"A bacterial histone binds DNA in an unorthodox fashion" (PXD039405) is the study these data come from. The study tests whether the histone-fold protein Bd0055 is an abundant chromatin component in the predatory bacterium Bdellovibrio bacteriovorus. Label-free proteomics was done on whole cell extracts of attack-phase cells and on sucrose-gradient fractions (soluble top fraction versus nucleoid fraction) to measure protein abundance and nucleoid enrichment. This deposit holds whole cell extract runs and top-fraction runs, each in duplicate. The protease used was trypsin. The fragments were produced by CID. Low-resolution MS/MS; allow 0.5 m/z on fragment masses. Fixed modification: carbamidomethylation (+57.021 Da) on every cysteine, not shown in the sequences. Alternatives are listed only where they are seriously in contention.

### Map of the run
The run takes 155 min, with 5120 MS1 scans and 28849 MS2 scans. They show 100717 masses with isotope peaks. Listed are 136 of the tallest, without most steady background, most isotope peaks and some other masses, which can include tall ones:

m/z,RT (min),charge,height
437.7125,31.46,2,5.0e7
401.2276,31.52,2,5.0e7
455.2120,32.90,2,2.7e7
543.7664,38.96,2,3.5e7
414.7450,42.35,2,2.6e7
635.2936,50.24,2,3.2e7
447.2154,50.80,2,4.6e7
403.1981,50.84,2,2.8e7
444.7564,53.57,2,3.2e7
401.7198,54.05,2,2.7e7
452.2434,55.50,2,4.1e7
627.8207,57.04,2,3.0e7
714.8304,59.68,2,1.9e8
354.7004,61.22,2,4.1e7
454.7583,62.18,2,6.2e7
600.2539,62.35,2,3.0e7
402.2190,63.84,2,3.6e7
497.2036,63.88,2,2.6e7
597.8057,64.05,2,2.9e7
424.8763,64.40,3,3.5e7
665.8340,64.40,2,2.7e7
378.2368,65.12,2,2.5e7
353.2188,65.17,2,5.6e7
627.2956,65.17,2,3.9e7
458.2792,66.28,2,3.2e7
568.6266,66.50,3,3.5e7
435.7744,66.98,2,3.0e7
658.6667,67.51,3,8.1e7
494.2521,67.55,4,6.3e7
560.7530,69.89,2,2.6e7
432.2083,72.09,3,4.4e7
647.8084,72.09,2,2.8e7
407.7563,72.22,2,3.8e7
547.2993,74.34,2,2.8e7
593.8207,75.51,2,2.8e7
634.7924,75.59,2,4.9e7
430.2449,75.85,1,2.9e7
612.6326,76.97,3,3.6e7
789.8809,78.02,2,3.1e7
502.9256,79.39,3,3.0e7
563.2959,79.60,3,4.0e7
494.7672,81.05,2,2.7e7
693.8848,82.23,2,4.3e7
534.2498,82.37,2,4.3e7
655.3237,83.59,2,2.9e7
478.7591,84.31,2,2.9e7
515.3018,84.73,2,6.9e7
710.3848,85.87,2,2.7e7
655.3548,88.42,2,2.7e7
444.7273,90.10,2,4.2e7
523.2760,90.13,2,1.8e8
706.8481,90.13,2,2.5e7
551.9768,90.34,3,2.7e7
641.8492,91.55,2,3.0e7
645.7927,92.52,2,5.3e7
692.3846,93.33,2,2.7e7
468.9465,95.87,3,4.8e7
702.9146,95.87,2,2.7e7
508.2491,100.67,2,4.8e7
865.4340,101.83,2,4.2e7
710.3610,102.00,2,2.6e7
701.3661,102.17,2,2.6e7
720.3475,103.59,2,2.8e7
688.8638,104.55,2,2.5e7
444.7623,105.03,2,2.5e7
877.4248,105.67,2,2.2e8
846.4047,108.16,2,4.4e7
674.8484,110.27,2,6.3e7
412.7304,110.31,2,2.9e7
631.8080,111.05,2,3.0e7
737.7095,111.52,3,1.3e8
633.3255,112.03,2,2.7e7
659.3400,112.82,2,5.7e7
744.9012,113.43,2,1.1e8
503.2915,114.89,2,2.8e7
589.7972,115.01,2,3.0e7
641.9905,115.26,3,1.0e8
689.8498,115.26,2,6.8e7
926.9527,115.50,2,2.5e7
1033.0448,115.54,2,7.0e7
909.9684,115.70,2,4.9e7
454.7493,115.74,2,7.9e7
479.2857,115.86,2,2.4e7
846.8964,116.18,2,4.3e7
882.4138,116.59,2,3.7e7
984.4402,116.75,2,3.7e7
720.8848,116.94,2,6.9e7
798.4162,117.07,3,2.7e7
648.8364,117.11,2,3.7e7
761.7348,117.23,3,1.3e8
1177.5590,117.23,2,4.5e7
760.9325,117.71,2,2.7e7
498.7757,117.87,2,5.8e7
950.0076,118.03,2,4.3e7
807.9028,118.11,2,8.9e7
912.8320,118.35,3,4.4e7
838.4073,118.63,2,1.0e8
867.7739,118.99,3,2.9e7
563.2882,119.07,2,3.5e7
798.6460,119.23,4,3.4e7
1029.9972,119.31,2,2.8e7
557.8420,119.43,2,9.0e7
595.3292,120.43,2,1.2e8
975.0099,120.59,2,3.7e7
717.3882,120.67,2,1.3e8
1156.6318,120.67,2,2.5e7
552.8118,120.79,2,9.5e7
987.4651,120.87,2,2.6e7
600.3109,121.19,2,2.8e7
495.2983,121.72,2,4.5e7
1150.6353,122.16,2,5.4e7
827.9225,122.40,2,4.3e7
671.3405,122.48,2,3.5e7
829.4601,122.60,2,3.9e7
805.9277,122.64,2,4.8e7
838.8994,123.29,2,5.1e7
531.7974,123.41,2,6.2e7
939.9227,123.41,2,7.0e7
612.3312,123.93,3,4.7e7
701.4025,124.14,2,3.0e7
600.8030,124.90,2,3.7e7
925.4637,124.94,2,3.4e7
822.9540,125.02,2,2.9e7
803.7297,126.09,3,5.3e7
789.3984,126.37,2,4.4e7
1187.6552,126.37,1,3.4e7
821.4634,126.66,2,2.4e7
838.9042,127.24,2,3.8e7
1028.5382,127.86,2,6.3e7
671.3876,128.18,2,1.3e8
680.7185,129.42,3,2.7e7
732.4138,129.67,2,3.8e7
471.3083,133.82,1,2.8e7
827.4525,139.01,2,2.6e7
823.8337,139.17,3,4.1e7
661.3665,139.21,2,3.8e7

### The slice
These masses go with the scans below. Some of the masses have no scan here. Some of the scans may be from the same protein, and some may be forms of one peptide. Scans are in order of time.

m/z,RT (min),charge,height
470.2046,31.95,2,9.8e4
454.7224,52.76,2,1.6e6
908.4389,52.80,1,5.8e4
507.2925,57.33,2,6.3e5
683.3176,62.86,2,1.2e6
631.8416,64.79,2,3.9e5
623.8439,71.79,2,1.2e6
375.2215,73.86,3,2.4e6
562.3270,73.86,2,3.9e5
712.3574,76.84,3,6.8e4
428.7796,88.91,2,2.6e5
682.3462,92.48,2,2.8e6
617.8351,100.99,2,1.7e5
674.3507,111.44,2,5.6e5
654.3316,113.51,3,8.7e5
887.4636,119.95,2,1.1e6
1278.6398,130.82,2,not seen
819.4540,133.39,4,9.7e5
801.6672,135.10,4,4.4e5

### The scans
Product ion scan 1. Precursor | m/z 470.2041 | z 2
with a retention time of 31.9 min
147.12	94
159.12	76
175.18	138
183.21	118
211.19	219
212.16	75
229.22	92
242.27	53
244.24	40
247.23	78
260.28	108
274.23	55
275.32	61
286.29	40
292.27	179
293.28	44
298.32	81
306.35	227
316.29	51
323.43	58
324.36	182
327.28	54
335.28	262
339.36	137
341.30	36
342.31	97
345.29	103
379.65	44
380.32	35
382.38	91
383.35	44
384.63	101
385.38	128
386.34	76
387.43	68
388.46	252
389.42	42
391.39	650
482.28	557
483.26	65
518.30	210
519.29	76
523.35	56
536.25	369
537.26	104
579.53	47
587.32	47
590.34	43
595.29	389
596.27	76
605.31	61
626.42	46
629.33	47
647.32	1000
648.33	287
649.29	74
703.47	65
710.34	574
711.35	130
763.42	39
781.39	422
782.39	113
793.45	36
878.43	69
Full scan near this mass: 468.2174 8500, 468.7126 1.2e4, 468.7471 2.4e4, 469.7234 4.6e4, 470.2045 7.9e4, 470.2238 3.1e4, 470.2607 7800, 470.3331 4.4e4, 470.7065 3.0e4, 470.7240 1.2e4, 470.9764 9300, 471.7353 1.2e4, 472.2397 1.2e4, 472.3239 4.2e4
ID: ASADLM(+15.99)CR
How sure: secure
From: dTDP-glucose 4,6-dehydratase (rmlB, Q6MLY4)
Assigned peaks: {"y6(2+)": 391.39, "y5": 710.34, "y3": 482.28, "y6": 781.39, "y4": 595.29, "y2": 335.28, "y1": 175.18, "y5 iso1": 711.35, "y6 iso1": 782.39, "b4": 345.29, "y6-H2O(2+)": 382.38, "y4(2+)": 298.32, "b2": 159.12, "y4 iso1": 596.27, "y3 iso1": 483.26, "b6": 605.31, "b4-H2O": 327.28, "b6-H2O": 587.32, "y6-H2O": 763.42}

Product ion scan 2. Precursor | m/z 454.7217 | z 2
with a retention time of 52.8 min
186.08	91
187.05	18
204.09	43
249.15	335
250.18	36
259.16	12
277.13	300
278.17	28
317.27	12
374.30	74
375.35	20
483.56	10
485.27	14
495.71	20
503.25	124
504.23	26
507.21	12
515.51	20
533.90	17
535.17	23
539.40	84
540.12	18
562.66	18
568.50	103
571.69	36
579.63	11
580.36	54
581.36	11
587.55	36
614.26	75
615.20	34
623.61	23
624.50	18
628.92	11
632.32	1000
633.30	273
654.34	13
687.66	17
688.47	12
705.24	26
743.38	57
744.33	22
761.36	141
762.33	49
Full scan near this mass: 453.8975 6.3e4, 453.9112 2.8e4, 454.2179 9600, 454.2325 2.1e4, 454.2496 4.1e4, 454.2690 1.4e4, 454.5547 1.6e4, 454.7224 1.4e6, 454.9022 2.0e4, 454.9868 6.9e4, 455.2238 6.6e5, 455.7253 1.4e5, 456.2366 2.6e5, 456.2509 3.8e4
ID: FEEEGLGK
How sure: secure
From: dTDP-glucose 4,6-dehydratase (rmlB, Q6MLY4)
Assigned peaks: {"y6": 632.32, "a2": 249.15, "b2": 277.13, "y6 iso1": 633.30, "y7": 761.36, "y5": 503.25, "y2-H2O": 186.08, "y6-H2O": 614.26, "y4": 374.30, "y7-H2O": 743.38, "b7": 762.33, "y2": 204.09, "b6": 705.24, "y5 iso1": 504.23, "b4": 535.17, "y4 iso1": 375.35}

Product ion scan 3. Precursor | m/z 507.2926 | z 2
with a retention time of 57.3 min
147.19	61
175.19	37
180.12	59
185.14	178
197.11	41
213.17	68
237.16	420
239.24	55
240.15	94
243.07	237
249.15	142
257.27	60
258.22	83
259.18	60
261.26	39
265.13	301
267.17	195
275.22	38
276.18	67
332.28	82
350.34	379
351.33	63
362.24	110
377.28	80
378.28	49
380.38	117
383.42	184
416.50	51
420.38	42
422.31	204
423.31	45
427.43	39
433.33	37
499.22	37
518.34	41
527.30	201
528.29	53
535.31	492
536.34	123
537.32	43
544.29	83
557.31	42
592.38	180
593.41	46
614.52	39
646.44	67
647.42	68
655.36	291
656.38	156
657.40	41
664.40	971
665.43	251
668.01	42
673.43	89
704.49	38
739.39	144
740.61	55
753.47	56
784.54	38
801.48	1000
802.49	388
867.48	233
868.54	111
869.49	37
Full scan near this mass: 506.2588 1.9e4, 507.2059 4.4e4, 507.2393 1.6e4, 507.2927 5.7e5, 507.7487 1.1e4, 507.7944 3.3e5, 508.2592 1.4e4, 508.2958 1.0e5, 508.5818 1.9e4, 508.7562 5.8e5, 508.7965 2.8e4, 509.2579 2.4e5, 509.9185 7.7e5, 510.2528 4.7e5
ID: LVHELFQK
How sure: secure
From: dTDP-glucose 4,6-dehydratase (rmlB, Q6MLY4)
Assigned peaks: {"y6": 801.48, "y5": 664.40, "y4": 535.31, "y6 iso1": 802.49, "b3": 350.34, "y5 iso1": 665.43, "b7": 867.48, "y3": 422.31, "b5": 592.38, "a2": 185.14, "b6": 739.39, "y4 iso1": 536.34, "b7 iso1": 868.54, "b4(2+)": 240.15, "y2-NH3": 258.22, "b3-H2O": 332.28, "y5-NH3": 647.42, "b2": 213.17, "y5-H2O": 646.44, "b3 iso1": 351.33, "y1": 147.19, "y2-H2O": 257.27, "b5 iso1": 593.41, "y3 iso1": 423.31, "y4-NH3": 518.34, "y2": 275.22}

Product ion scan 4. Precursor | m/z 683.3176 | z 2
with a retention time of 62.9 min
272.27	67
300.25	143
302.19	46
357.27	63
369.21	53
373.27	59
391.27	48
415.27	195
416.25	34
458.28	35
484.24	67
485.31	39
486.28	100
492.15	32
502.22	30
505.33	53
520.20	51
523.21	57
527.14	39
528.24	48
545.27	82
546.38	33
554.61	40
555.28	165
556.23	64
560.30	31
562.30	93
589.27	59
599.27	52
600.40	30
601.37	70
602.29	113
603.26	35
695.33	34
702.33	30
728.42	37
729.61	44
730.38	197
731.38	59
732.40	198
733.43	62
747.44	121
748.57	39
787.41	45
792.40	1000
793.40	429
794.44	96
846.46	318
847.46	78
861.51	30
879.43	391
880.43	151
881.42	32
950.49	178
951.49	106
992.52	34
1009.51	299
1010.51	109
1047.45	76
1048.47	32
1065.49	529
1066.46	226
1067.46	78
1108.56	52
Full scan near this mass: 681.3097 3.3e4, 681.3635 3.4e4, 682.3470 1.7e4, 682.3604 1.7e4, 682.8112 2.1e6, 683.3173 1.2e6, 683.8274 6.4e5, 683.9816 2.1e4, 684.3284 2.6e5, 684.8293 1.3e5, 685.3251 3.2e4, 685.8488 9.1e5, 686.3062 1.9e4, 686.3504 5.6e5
ID: AGEVYNLGGNSER
How sure: probable
From: dTDP-glucose 4,6-dehydratase (rmlB, Q6MLY4)
Assigned peaks: {"y8": 846.46, "y9": 1009.51, "y7": 732.40, "b7-NH3": 730.38, "b7": 747.44, "y6-NH3": 602.29, "y9 iso1": 1010.51, "y5": 562.30, "y5-NH3": 545.27, "y8 iso1": 847.46, "y6-H2O": 601.37, "b4": 357.27, "y7 iso1": 733.43, "b7-NH3 iso1": 731.38, "y3-H2O": 373.27, "y10": 1108.56, "b5": 520.20, "y3": 391.27, "b8-NH3": 787.41, "b7 iso1": 748.57, "y6-NH3 iso1": 603.26, "y9-NH3": 992.52, "y5-NH3 iso1": 546.38, "b9": 861.51, "b5-H2O": 502.22}

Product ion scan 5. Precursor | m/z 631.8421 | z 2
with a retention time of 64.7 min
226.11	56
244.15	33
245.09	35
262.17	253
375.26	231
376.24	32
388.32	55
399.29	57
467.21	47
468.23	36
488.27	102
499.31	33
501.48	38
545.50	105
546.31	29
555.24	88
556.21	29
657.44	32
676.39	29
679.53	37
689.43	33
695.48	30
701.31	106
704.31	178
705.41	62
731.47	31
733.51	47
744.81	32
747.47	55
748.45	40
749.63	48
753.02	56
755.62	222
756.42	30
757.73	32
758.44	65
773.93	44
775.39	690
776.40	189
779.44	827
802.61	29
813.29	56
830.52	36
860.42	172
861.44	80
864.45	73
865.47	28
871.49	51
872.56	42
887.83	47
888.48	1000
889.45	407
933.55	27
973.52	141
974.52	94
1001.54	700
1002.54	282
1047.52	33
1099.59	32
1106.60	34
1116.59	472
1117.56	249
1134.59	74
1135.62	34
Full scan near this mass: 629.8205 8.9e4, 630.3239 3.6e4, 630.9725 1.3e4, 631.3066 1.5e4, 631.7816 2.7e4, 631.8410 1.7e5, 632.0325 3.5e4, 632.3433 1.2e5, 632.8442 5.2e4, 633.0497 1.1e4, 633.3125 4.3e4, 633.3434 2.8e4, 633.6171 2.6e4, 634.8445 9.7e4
ID: RIESSMAIIDK
How sure: secure
From: Ribose-phosphate pyrophosphokinase (prs, Q6MJR5)
Assigned peaks: {"b8": 888.48, "b9": 1001.54, "b7": 775.39, "b10": 1116.59, "b8 iso1": 889.45, "b9 iso1": 1002.54, "y2": 262.17, "b10 iso1": 1117.56, "y3": 375.26, "b7 iso1": 776.40, "b6": 704.31, "a8": 860.42, "a9": 973.52, "y4": 488.27, "b5-H2O": 555.24, "y8": 864.45, "b7-NH3": 758.44, "b6 iso1": 705.41, "b3": 399.29, "b8-NH3": 871.49, "y2-NH3": 245.09, "y10": 1106.60, "y2-H2O": 244.15, "b10-NH3": 1099.59, "y3 iso1": 376.24, "a6": 676.39, "y8 iso1": 865.47}

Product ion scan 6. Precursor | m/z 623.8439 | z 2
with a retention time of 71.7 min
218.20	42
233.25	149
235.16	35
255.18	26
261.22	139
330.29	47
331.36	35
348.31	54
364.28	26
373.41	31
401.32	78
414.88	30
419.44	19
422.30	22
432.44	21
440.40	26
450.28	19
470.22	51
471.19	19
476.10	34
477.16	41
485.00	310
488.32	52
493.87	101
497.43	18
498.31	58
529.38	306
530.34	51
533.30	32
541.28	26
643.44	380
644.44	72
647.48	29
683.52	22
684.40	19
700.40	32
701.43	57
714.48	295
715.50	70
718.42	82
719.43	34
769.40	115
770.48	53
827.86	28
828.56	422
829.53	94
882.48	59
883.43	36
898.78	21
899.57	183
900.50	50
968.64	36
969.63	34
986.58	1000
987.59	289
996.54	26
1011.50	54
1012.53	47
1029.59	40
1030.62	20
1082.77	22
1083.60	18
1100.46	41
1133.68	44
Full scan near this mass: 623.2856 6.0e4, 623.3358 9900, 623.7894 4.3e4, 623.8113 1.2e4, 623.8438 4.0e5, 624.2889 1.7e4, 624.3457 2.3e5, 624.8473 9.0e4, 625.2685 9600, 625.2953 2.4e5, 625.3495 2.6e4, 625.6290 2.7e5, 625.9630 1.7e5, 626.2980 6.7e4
ID: IFSANANPTLAK
How sure: secure
From: Ribose-phosphate pyrophosphokinase (prs, Q6MJR5)
Assigned peaks: {"y10": 986.58, "y8": 828.56, "y6": 643.44, "y10-H2O(2+)": 485.00, "y5": 529.38, "y7": 714.48, "y10 iso1": 987.59, "y9": 899.57, "a2": 233.25, "b2": 261.22, "y10(2+)": 493.87, "y8 iso1": 829.53, "b7": 718.42, "b4-H2O": 401.32, "y6 iso1": 644.44, "y7 iso1": 715.50, "y9-NH3": 882.48, "b7-NH3": 701.43, "b10-H2O": 1011.50, "b3": 348.31, "y5 iso1": 530.34, "y9 iso1": 900.50, "b3-H2O": 330.29, "y11": 1133.68, "y2": 218.20, "b10": 1029.59, "y10-H2O": 968.64, "y9-NH3 iso1": 883.43, "b7 iso1": 719.43, "b5": 533.30, "b7-H2O": 700.40, "y8(2+)": 414.88, "y4": 432.44, "b10 iso1": 1030.62}

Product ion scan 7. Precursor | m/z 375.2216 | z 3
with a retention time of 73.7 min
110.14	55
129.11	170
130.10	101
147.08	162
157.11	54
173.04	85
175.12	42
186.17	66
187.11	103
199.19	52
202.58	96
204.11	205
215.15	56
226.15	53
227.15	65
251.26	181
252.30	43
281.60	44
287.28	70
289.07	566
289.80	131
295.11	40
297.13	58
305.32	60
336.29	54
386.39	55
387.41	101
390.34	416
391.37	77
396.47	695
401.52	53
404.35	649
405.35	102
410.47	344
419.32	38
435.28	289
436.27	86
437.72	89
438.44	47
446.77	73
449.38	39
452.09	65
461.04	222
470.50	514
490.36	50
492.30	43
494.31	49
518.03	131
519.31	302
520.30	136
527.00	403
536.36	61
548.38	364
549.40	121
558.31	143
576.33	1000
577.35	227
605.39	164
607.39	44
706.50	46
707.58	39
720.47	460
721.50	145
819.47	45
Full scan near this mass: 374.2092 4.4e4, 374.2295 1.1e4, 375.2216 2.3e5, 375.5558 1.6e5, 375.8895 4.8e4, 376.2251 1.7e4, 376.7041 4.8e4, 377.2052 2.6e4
ID: ALHLIGDVTGK
How sure: secure
From: Ribose-phosphate pyrophosphokinase (prs, Q6MJR5)
Assigned peaks: {"y6": 576.33, "y4": 404.35, "y6(2+)": 289.07, "y9(2+)": 470.50, "b7": 720.47, "y10(2+)": 527.00, "b5": 548.38, "b8(2+)": 410.47, "y5": 519.31, "b4": 435.28, "y6 iso1": 577.35, "b9(2+)": 461.04, "y2": 204.11, "y5-H2O(2+)": 251.26, "y1-H2O": 129.11, "b6": 605.39, "y1": 147.08, "b7 iso1": 721.50, "y6-H2O": 558.31, "y5 iso1": 520.30, "y10-H2O(2+)": 518.03, "b5 iso1": 549.40, "y2-NH3": 187.11, "y4 iso1": 405.35, "b4 iso1": 436.27, "y3-H2O": 287.28, "y2-H2O": 186.17, "y3": 305.32, "immonium H": 110.14, "a2": 157.11, "b8": 819.47}

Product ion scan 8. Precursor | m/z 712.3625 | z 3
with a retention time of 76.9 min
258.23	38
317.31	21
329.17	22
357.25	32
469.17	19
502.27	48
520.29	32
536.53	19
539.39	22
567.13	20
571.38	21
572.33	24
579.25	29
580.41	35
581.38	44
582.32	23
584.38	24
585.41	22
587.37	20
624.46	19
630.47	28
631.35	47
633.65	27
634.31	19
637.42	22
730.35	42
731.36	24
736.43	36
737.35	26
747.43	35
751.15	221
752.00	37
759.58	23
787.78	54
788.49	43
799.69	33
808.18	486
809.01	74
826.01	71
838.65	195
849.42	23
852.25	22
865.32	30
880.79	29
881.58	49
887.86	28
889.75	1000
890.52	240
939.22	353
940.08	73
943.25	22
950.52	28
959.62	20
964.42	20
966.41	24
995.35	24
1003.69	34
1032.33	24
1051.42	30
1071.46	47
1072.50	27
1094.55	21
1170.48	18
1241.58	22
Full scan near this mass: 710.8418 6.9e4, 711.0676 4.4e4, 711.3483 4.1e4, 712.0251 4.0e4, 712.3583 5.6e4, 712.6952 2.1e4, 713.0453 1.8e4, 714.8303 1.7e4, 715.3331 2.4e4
ID: AGEVYNLGGNSERQNLDVAK at M+1
How sure: favoured
Next best: AGEVYNLGGN(+0.98)SERQNLDVAK (outside chance)
Deamidation and a 13C precursor both add about 1 Da.
From: dTDP-glucose 4,6-dehydratase (rmlB, Q6MLY4)
Assigned peaks (best match): {"y16(2+)": 889.75, "y15(2+)": 808.18, "y17(2+)": 939.22, "y14(2+)": 751.15, "b5-H2O": 502.27, "b3": 258.23, "b7": 747.43, "y10(2+)": 580.41, "y18(2+)": 1003.69, "b5": 520.29, "b4": 357.25, "y19(2+)": 1032.33, "y11(2+)": 637.42, "y3": 317.31, "b6": 634.31}

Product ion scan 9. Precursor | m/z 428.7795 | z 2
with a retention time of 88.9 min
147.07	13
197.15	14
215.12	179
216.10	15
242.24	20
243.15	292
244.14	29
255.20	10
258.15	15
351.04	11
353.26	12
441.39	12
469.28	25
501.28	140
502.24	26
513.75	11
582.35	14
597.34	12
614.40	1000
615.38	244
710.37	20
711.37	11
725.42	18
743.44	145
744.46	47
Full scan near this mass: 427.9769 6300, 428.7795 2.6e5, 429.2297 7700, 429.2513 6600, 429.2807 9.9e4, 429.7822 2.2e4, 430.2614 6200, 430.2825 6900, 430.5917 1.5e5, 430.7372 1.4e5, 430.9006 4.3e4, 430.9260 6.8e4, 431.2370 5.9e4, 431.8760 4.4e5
ID: IELLLQK
How sure: probable
Next best: LEILLQK (outside chance); IEIIIQK (outside chance)
I/L variants: identical fragment masses.
From: Ppx protein (ppx, Q6MMU8)
Assigned peaks (best match): {"y5": 614.40, "b2": 243.15, "y5 iso1": 615.38, "a2": 215.12, "y6": 743.44, "y4": 501.28, "y6 iso1": 744.46, "y4 iso1": 502.24, "b4": 469.28, "b6": 710.37, "b5": 582.35, "y1": 147.07, "b6 iso1": 711.37}

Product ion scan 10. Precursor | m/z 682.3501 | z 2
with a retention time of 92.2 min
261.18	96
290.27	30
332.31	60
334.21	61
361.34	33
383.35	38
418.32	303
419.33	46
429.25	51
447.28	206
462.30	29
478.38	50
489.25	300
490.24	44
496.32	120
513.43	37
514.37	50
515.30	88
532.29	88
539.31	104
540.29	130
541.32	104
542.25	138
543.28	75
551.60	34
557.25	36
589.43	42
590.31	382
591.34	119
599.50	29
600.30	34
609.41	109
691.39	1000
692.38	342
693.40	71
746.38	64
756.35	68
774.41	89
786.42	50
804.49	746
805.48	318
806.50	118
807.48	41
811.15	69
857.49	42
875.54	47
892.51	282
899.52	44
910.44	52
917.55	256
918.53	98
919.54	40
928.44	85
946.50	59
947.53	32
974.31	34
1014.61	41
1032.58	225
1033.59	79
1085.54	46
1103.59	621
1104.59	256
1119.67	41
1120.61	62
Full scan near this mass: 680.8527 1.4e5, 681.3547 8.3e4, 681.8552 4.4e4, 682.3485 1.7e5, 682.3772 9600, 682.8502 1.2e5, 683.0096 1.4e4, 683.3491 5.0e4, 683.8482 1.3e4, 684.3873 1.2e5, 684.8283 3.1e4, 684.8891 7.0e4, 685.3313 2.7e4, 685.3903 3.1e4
ID: LM(+15.99)ADLITTAGADR
How sure: uncertain
Next best: LM(+15.99)ADLLTTAGADR (uncertain)
I/L variants: identical fragment masses.
From: Ribose-phosphate pyrophosphokinase (prs, Q6MJR5)
Assigned peaks (best match): {"y7": 691.39, "y8": 804.49, "y11": 1103.59, "y6": 590.31, "y7 iso1": 692.38, "y8 iso1": 805.48, "y4": 418.32, "y5": 489.25, "y9": 917.55, "y11 iso1": 1104.59, "y10": 1032.58, "b4": 447.28, "b5-H2O": 542.25, "y6 iso1": 591.34, "y9 iso1": 918.53, "b2": 261.18, "b7": 774.41, "a5": 532.29, "b9-H2O": 928.44, "y10 iso1": 1033.59, "b7-H2O": 756.35, "b3": 332.31, "b9": 946.50, "b4-H2O": 429.25, "y8-H2O": 786.42, "b8": 875.54, "y11-H2O": 1085.54, "y9-H2O": 899.52, "y5 iso1": 490.24, "b8-H2O": 857.49, "y10-H2O": 1014.61, "y3": 361.34, "b9 iso1": 947.53, "y2": 290.27}

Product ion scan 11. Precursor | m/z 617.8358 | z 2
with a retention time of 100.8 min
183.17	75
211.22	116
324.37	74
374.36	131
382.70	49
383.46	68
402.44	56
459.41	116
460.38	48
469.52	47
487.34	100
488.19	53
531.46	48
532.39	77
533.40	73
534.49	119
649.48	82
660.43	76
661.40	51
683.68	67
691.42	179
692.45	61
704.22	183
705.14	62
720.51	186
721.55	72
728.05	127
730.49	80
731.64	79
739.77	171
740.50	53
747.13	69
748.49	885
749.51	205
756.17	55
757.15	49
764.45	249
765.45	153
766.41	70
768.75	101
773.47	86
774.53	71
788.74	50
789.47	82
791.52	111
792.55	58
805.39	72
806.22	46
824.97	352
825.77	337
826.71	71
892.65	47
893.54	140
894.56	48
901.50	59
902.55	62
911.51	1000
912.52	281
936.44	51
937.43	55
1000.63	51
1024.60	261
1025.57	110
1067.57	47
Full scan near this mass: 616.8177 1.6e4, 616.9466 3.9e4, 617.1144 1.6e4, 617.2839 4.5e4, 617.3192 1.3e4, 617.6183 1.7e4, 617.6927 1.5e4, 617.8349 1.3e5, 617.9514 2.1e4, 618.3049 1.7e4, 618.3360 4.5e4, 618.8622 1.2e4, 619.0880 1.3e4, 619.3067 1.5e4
ID: LPIYGTGMNIR
How sure: secure
From: dTDP-glucose 4,6-dehydratase (rmlB, Q6MLY4)
Assigned peaks: {"y8": 911.51, "y7": 748.49, "y8 iso1": 912.52, "y9": 1024.60, "y7 iso1": 749.51, "y6": 691.42, "y8-H2O": 893.54, "b2": 211.22, "a4": 459.41, "y9 iso1": 1025.57, "b4": 487.34, "y7-H2O": 730.49, "a2": 183.17, "b3": 324.37, "y4": 533.40, "y6 iso1": 692.45, "y3": 402.44}

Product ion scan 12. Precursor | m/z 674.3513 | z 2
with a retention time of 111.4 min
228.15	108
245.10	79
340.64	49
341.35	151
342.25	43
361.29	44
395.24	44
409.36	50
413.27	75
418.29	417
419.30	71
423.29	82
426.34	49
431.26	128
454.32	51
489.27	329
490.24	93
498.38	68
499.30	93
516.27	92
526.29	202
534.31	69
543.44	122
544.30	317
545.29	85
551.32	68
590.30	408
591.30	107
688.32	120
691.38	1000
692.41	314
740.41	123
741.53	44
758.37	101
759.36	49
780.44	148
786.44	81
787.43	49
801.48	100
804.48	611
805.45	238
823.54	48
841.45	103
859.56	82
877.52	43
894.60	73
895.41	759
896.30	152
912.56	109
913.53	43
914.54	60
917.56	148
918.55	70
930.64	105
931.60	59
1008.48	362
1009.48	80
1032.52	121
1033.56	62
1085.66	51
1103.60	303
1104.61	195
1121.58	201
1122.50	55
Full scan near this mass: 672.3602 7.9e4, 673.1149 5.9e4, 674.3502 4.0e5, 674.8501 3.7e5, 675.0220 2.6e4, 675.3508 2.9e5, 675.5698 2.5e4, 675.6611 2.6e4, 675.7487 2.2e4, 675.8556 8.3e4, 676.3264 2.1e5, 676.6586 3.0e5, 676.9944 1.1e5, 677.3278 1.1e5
ID: LMADLITTAGADR
How sure: uncertain
Next best: LMADLLTTAGADR (uncertain)
I/L variants: identical fragment masses.
From: Ribose-phosphate pyrophosphokinase (prs, Q6MJR5)
Assigned peaks (best match): {"y7": 691.38, "y8": 804.48, "y4": 418.29, "y6": 590.30, "y5": 489.27, "b5": 544.30, "y7 iso1": 692.41, "y11": 1103.60, "y8 iso1": 805.45, "b5-H2O": 526.29, "y11 iso1": 1104.61, "y9": 917.56, "b4": 431.26, "b7-H2O": 740.41, "y11-H2O(2+)": 543.44, "y10": 1032.52, "b9-H2O": 912.56, "b2-NH3": 228.15, "y6 iso1": 591.30, "b9": 930.64, "b8-H2O": 841.45, "b7": 758.37, "y5 iso1": 490.24, "a5": 516.27, "b5 iso1": 545.29, "b8": 859.56, "y8-H2O": 786.44, "b2": 245.10, "b4-H2O": 413.27, "y4 iso1": 419.30, "y9 iso1": 918.55, "y10 iso1": 1033.56, "b9 iso1": 931.60, "y11-H2O": 1085.66, "b7 iso1": 759.36, "y3": 361.29, "b7-H2O iso1": 741.53}

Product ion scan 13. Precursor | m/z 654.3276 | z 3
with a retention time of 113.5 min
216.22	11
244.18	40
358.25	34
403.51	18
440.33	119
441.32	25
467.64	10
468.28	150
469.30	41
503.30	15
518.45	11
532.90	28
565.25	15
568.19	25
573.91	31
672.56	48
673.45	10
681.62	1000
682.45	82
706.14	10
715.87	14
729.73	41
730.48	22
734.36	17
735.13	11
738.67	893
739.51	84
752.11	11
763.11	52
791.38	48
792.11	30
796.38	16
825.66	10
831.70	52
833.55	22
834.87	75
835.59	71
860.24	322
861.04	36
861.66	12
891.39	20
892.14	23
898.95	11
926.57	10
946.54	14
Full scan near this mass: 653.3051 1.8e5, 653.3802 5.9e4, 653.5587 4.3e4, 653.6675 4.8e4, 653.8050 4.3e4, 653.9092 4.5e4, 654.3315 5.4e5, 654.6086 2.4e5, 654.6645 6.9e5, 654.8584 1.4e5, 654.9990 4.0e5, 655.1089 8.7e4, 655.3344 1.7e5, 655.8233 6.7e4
ID: ELGWNPTVRFEEEGLGK
How sure: probable
From: dTDP-glucose 4,6-dehydratase (rmlB, Q6MLY4)
Assigned peaks: {"y12(2+)": 681.62, "y13(2+)": 738.67, "y15(2+)": 860.24, "b4-H2O": 468.28, "b8-H2O(2+)": 440.33, "y14(2+)": 831.70, "b4-H2O iso1": 469.30, "y9(2+)": 532.90, "y8-NH3": 891.39}

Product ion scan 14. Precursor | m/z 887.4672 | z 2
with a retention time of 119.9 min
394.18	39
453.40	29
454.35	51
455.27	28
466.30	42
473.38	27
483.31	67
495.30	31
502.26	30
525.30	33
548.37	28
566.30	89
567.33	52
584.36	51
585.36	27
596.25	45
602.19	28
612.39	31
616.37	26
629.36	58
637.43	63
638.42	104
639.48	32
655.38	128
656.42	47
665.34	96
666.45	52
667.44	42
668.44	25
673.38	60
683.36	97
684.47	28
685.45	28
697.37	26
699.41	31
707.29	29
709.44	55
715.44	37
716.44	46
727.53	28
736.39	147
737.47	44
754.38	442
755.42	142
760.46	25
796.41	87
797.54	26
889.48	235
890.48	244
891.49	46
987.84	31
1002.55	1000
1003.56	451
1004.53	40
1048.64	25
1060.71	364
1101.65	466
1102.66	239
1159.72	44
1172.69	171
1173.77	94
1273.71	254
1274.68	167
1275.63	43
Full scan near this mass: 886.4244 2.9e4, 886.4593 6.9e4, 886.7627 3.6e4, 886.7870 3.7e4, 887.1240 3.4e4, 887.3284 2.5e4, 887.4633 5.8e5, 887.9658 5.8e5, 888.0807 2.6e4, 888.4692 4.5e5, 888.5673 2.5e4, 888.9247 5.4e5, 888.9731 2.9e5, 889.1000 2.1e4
ID: ASAASITAVIPYYGYAR
How sure: secure
From: Ribose-phosphate pyrophosphokinase (prs, Q6MJR5)
Assigned peaks: {"y8": 1002.55, "y9": 1101.65, "y8 iso1": 1003.56, "b9-H2O": 754.38, "y11": 1273.71, "y9 iso1": 1102.66, "y7": 889.48, "y10": 1172.69, "y11 iso1": 1274.68, "b9-H2O iso1": 755.42, "b8-H2O": 655.38, "y10 iso1": 1173.77, "b6-H2O": 483.31, "y11(2+)": 637.43, "b8": 673.38, "y5": 629.36, "b7-H2O": 584.36, "b8-H2O iso1": 656.42, "y4": 466.30, "y5-NH3": 612.39, "a6": 473.38}

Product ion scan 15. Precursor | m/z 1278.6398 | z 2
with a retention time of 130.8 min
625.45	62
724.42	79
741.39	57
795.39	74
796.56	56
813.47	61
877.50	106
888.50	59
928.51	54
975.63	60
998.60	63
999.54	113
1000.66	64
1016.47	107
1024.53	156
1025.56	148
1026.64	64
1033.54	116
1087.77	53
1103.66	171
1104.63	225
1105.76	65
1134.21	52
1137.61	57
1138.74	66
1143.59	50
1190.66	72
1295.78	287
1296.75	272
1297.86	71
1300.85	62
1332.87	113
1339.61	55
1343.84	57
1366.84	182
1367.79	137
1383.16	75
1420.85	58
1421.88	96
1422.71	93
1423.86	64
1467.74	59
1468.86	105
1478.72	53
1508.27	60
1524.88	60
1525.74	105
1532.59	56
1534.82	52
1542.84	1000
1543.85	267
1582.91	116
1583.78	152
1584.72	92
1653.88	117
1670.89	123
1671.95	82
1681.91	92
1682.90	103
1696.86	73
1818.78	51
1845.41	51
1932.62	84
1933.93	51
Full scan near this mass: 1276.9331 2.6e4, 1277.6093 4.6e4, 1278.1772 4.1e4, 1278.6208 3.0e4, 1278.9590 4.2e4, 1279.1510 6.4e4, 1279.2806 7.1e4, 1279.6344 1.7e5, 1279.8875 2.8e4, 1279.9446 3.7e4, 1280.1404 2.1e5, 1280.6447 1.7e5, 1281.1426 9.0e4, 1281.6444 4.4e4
ID: TAVIVDDM(+15.99)IDTAGTLTQAVDSLYK
How sure: probable
From: Ribose-phosphate pyrophosphokinase (prs, Q6MJR5)
Assigned peaks: {"y12": 1295.78, "y12 iso1": 1296.75, "y13": 1366.84, "y9": 1024.53, "y13 iso1": 1367.79, "y15": 1582.91, "y6": 724.42, "y7": 795.39, "b11": 1190.66, "y5": 625.45, "b13-H2O": 1300.85, "y14": 1467.74, "y10": 1137.61}

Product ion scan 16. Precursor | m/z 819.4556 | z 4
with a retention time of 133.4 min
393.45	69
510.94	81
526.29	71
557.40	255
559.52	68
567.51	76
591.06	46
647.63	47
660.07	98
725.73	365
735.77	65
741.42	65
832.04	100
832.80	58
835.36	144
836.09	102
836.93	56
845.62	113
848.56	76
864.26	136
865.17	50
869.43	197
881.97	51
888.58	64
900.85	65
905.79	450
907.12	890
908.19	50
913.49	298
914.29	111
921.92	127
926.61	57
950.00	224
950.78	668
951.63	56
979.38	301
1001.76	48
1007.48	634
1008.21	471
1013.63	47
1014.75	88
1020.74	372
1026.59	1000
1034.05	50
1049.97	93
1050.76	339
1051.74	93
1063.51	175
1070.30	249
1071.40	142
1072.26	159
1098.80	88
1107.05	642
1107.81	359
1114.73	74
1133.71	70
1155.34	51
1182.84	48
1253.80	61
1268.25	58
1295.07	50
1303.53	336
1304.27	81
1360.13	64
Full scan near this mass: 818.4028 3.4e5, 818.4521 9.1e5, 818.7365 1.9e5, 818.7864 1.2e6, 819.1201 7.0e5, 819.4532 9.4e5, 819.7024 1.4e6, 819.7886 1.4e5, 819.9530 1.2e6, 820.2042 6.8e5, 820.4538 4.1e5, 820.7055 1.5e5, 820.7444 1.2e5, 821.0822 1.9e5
ID: VVSVDLHAAQIQGFFNVPVDHLFAIPTLAR
How sure: secure
From: Ribose-phosphate pyrophosphokinase (prs, Q6MJR5)
Assigned peaks: {"y28(3+)": 1026.59, "b25(3+)": 907.12, "y18(2+)": 1007.48, "y16(2+)": 905.79, "b10": 1020.74, "y13(2+)": 725.73, "b24(2+)": 1303.53, "y17(2+)": 979.38, "b17(2+)": 913.49, "y5": 557.40, "b24(3+)": 869.43, "b16(2+)": 864.26, "b23(3+)": 845.62, "y15(2+)": 832.04, "b13(2+)": 660.07, "b10(2+)": 510.94, "b11(2+)": 567.51, "b11": 1133.71, "y7": 741.42, "y8": 888.58, "y11": 1253.80, "y9": 1001.76}

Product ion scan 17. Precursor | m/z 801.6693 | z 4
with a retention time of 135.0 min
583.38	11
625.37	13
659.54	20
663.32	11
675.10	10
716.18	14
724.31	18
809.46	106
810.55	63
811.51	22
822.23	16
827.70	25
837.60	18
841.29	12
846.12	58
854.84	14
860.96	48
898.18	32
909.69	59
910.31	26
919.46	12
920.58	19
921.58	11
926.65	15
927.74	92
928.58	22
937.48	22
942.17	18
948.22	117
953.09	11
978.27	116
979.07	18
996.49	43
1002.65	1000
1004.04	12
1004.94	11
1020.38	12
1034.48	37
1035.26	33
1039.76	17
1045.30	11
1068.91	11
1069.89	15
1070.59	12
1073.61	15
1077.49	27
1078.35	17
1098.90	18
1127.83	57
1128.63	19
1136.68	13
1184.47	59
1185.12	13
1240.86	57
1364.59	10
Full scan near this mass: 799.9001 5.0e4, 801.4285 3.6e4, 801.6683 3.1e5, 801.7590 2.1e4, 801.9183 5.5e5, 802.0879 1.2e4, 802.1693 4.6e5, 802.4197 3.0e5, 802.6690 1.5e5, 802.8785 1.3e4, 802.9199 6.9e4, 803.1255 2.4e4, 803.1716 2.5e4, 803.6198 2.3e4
ID: AQYDFVILDALTYAGRLENIQPELDAHK
How sure: secure
From: dTDP-glucose 4,6-dehydratase (rmlB, Q6MLY4)
Assigned peaks: {"y26(3+)": 1002.65, "y25(3+)": 948.22, "y17(2+)": 978.27, "y7": 809.46, "y16(2+)": 927.74, "y21(2+)": 1184.47, "y24(3+)": 909.69, "y15(2+)": 846.12, "y20(2+)": 1127.83, "y22(2+)": 1240.86, "y18(2+)": 1034.48, "b19(2+)": 1077.49, "y22(3+)": 827.70, "y8": 937.48}

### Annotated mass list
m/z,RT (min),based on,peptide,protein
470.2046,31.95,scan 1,ASADLM(+15.99)CR,rmlB
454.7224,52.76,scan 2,FEEEGLGK,rmlB
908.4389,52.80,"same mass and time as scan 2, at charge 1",FEEEGLGK,rmlB
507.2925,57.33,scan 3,LVHELFQK,rmlB
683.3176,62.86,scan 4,AGEVYNLGGNSER,rmlB
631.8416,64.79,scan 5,RIESSMAIIDK,prs
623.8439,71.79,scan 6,IFSANANPTLAK,prs
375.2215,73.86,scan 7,ALHLIGDVTGK,prs
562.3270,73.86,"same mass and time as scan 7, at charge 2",ALHLIGDVTGK,prs
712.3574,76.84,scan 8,AGEVYNLGGNSERQNLDVAK at M+1 (uncertain),rmlB
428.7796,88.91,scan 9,IELLLQK,ppx
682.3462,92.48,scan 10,LM(+15.99)ADLITTAGADR (I or L uncertain),prs
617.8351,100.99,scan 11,LPIYGTGMNIR,rmlB
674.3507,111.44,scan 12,LMADLITTAGADR (I or L uncertain),prs
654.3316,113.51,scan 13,ELGWNPTVRFEEEGLGK,rmlB
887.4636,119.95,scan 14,ASAASITAVIPYYGYAR,prs
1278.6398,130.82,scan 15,TAVIVDDM(+15.99)IDTAGTLTQAVDSLYK,prs
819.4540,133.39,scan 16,VVSVDLHAAQIQGFFNVPVDHLFAIPTLAR,prs
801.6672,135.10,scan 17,AQYDFVILDALTYAGRLENIQPELDAHK,rmlB

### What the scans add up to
- Scans 1, 2, 3, 4, 8, 11, 13 and 17: 8 peptides of dTDP-glucose 4,6-dehydratase (rmlB, Q6MLY4). These scans cover residues 30-57, 71-78, 166-173, 215-225, 246-265 and 301-317 of its 328 residues.
- Scans 5, 6, 7, 10, 12, 14, 15 and 16: 7 peptides of Ribose-phosphate pyrophosphokinase (prs, Q6MJR5). These scans cover residues 7-18, 81-97, 112-154, 185-195 and 205-239 of its 315 residues.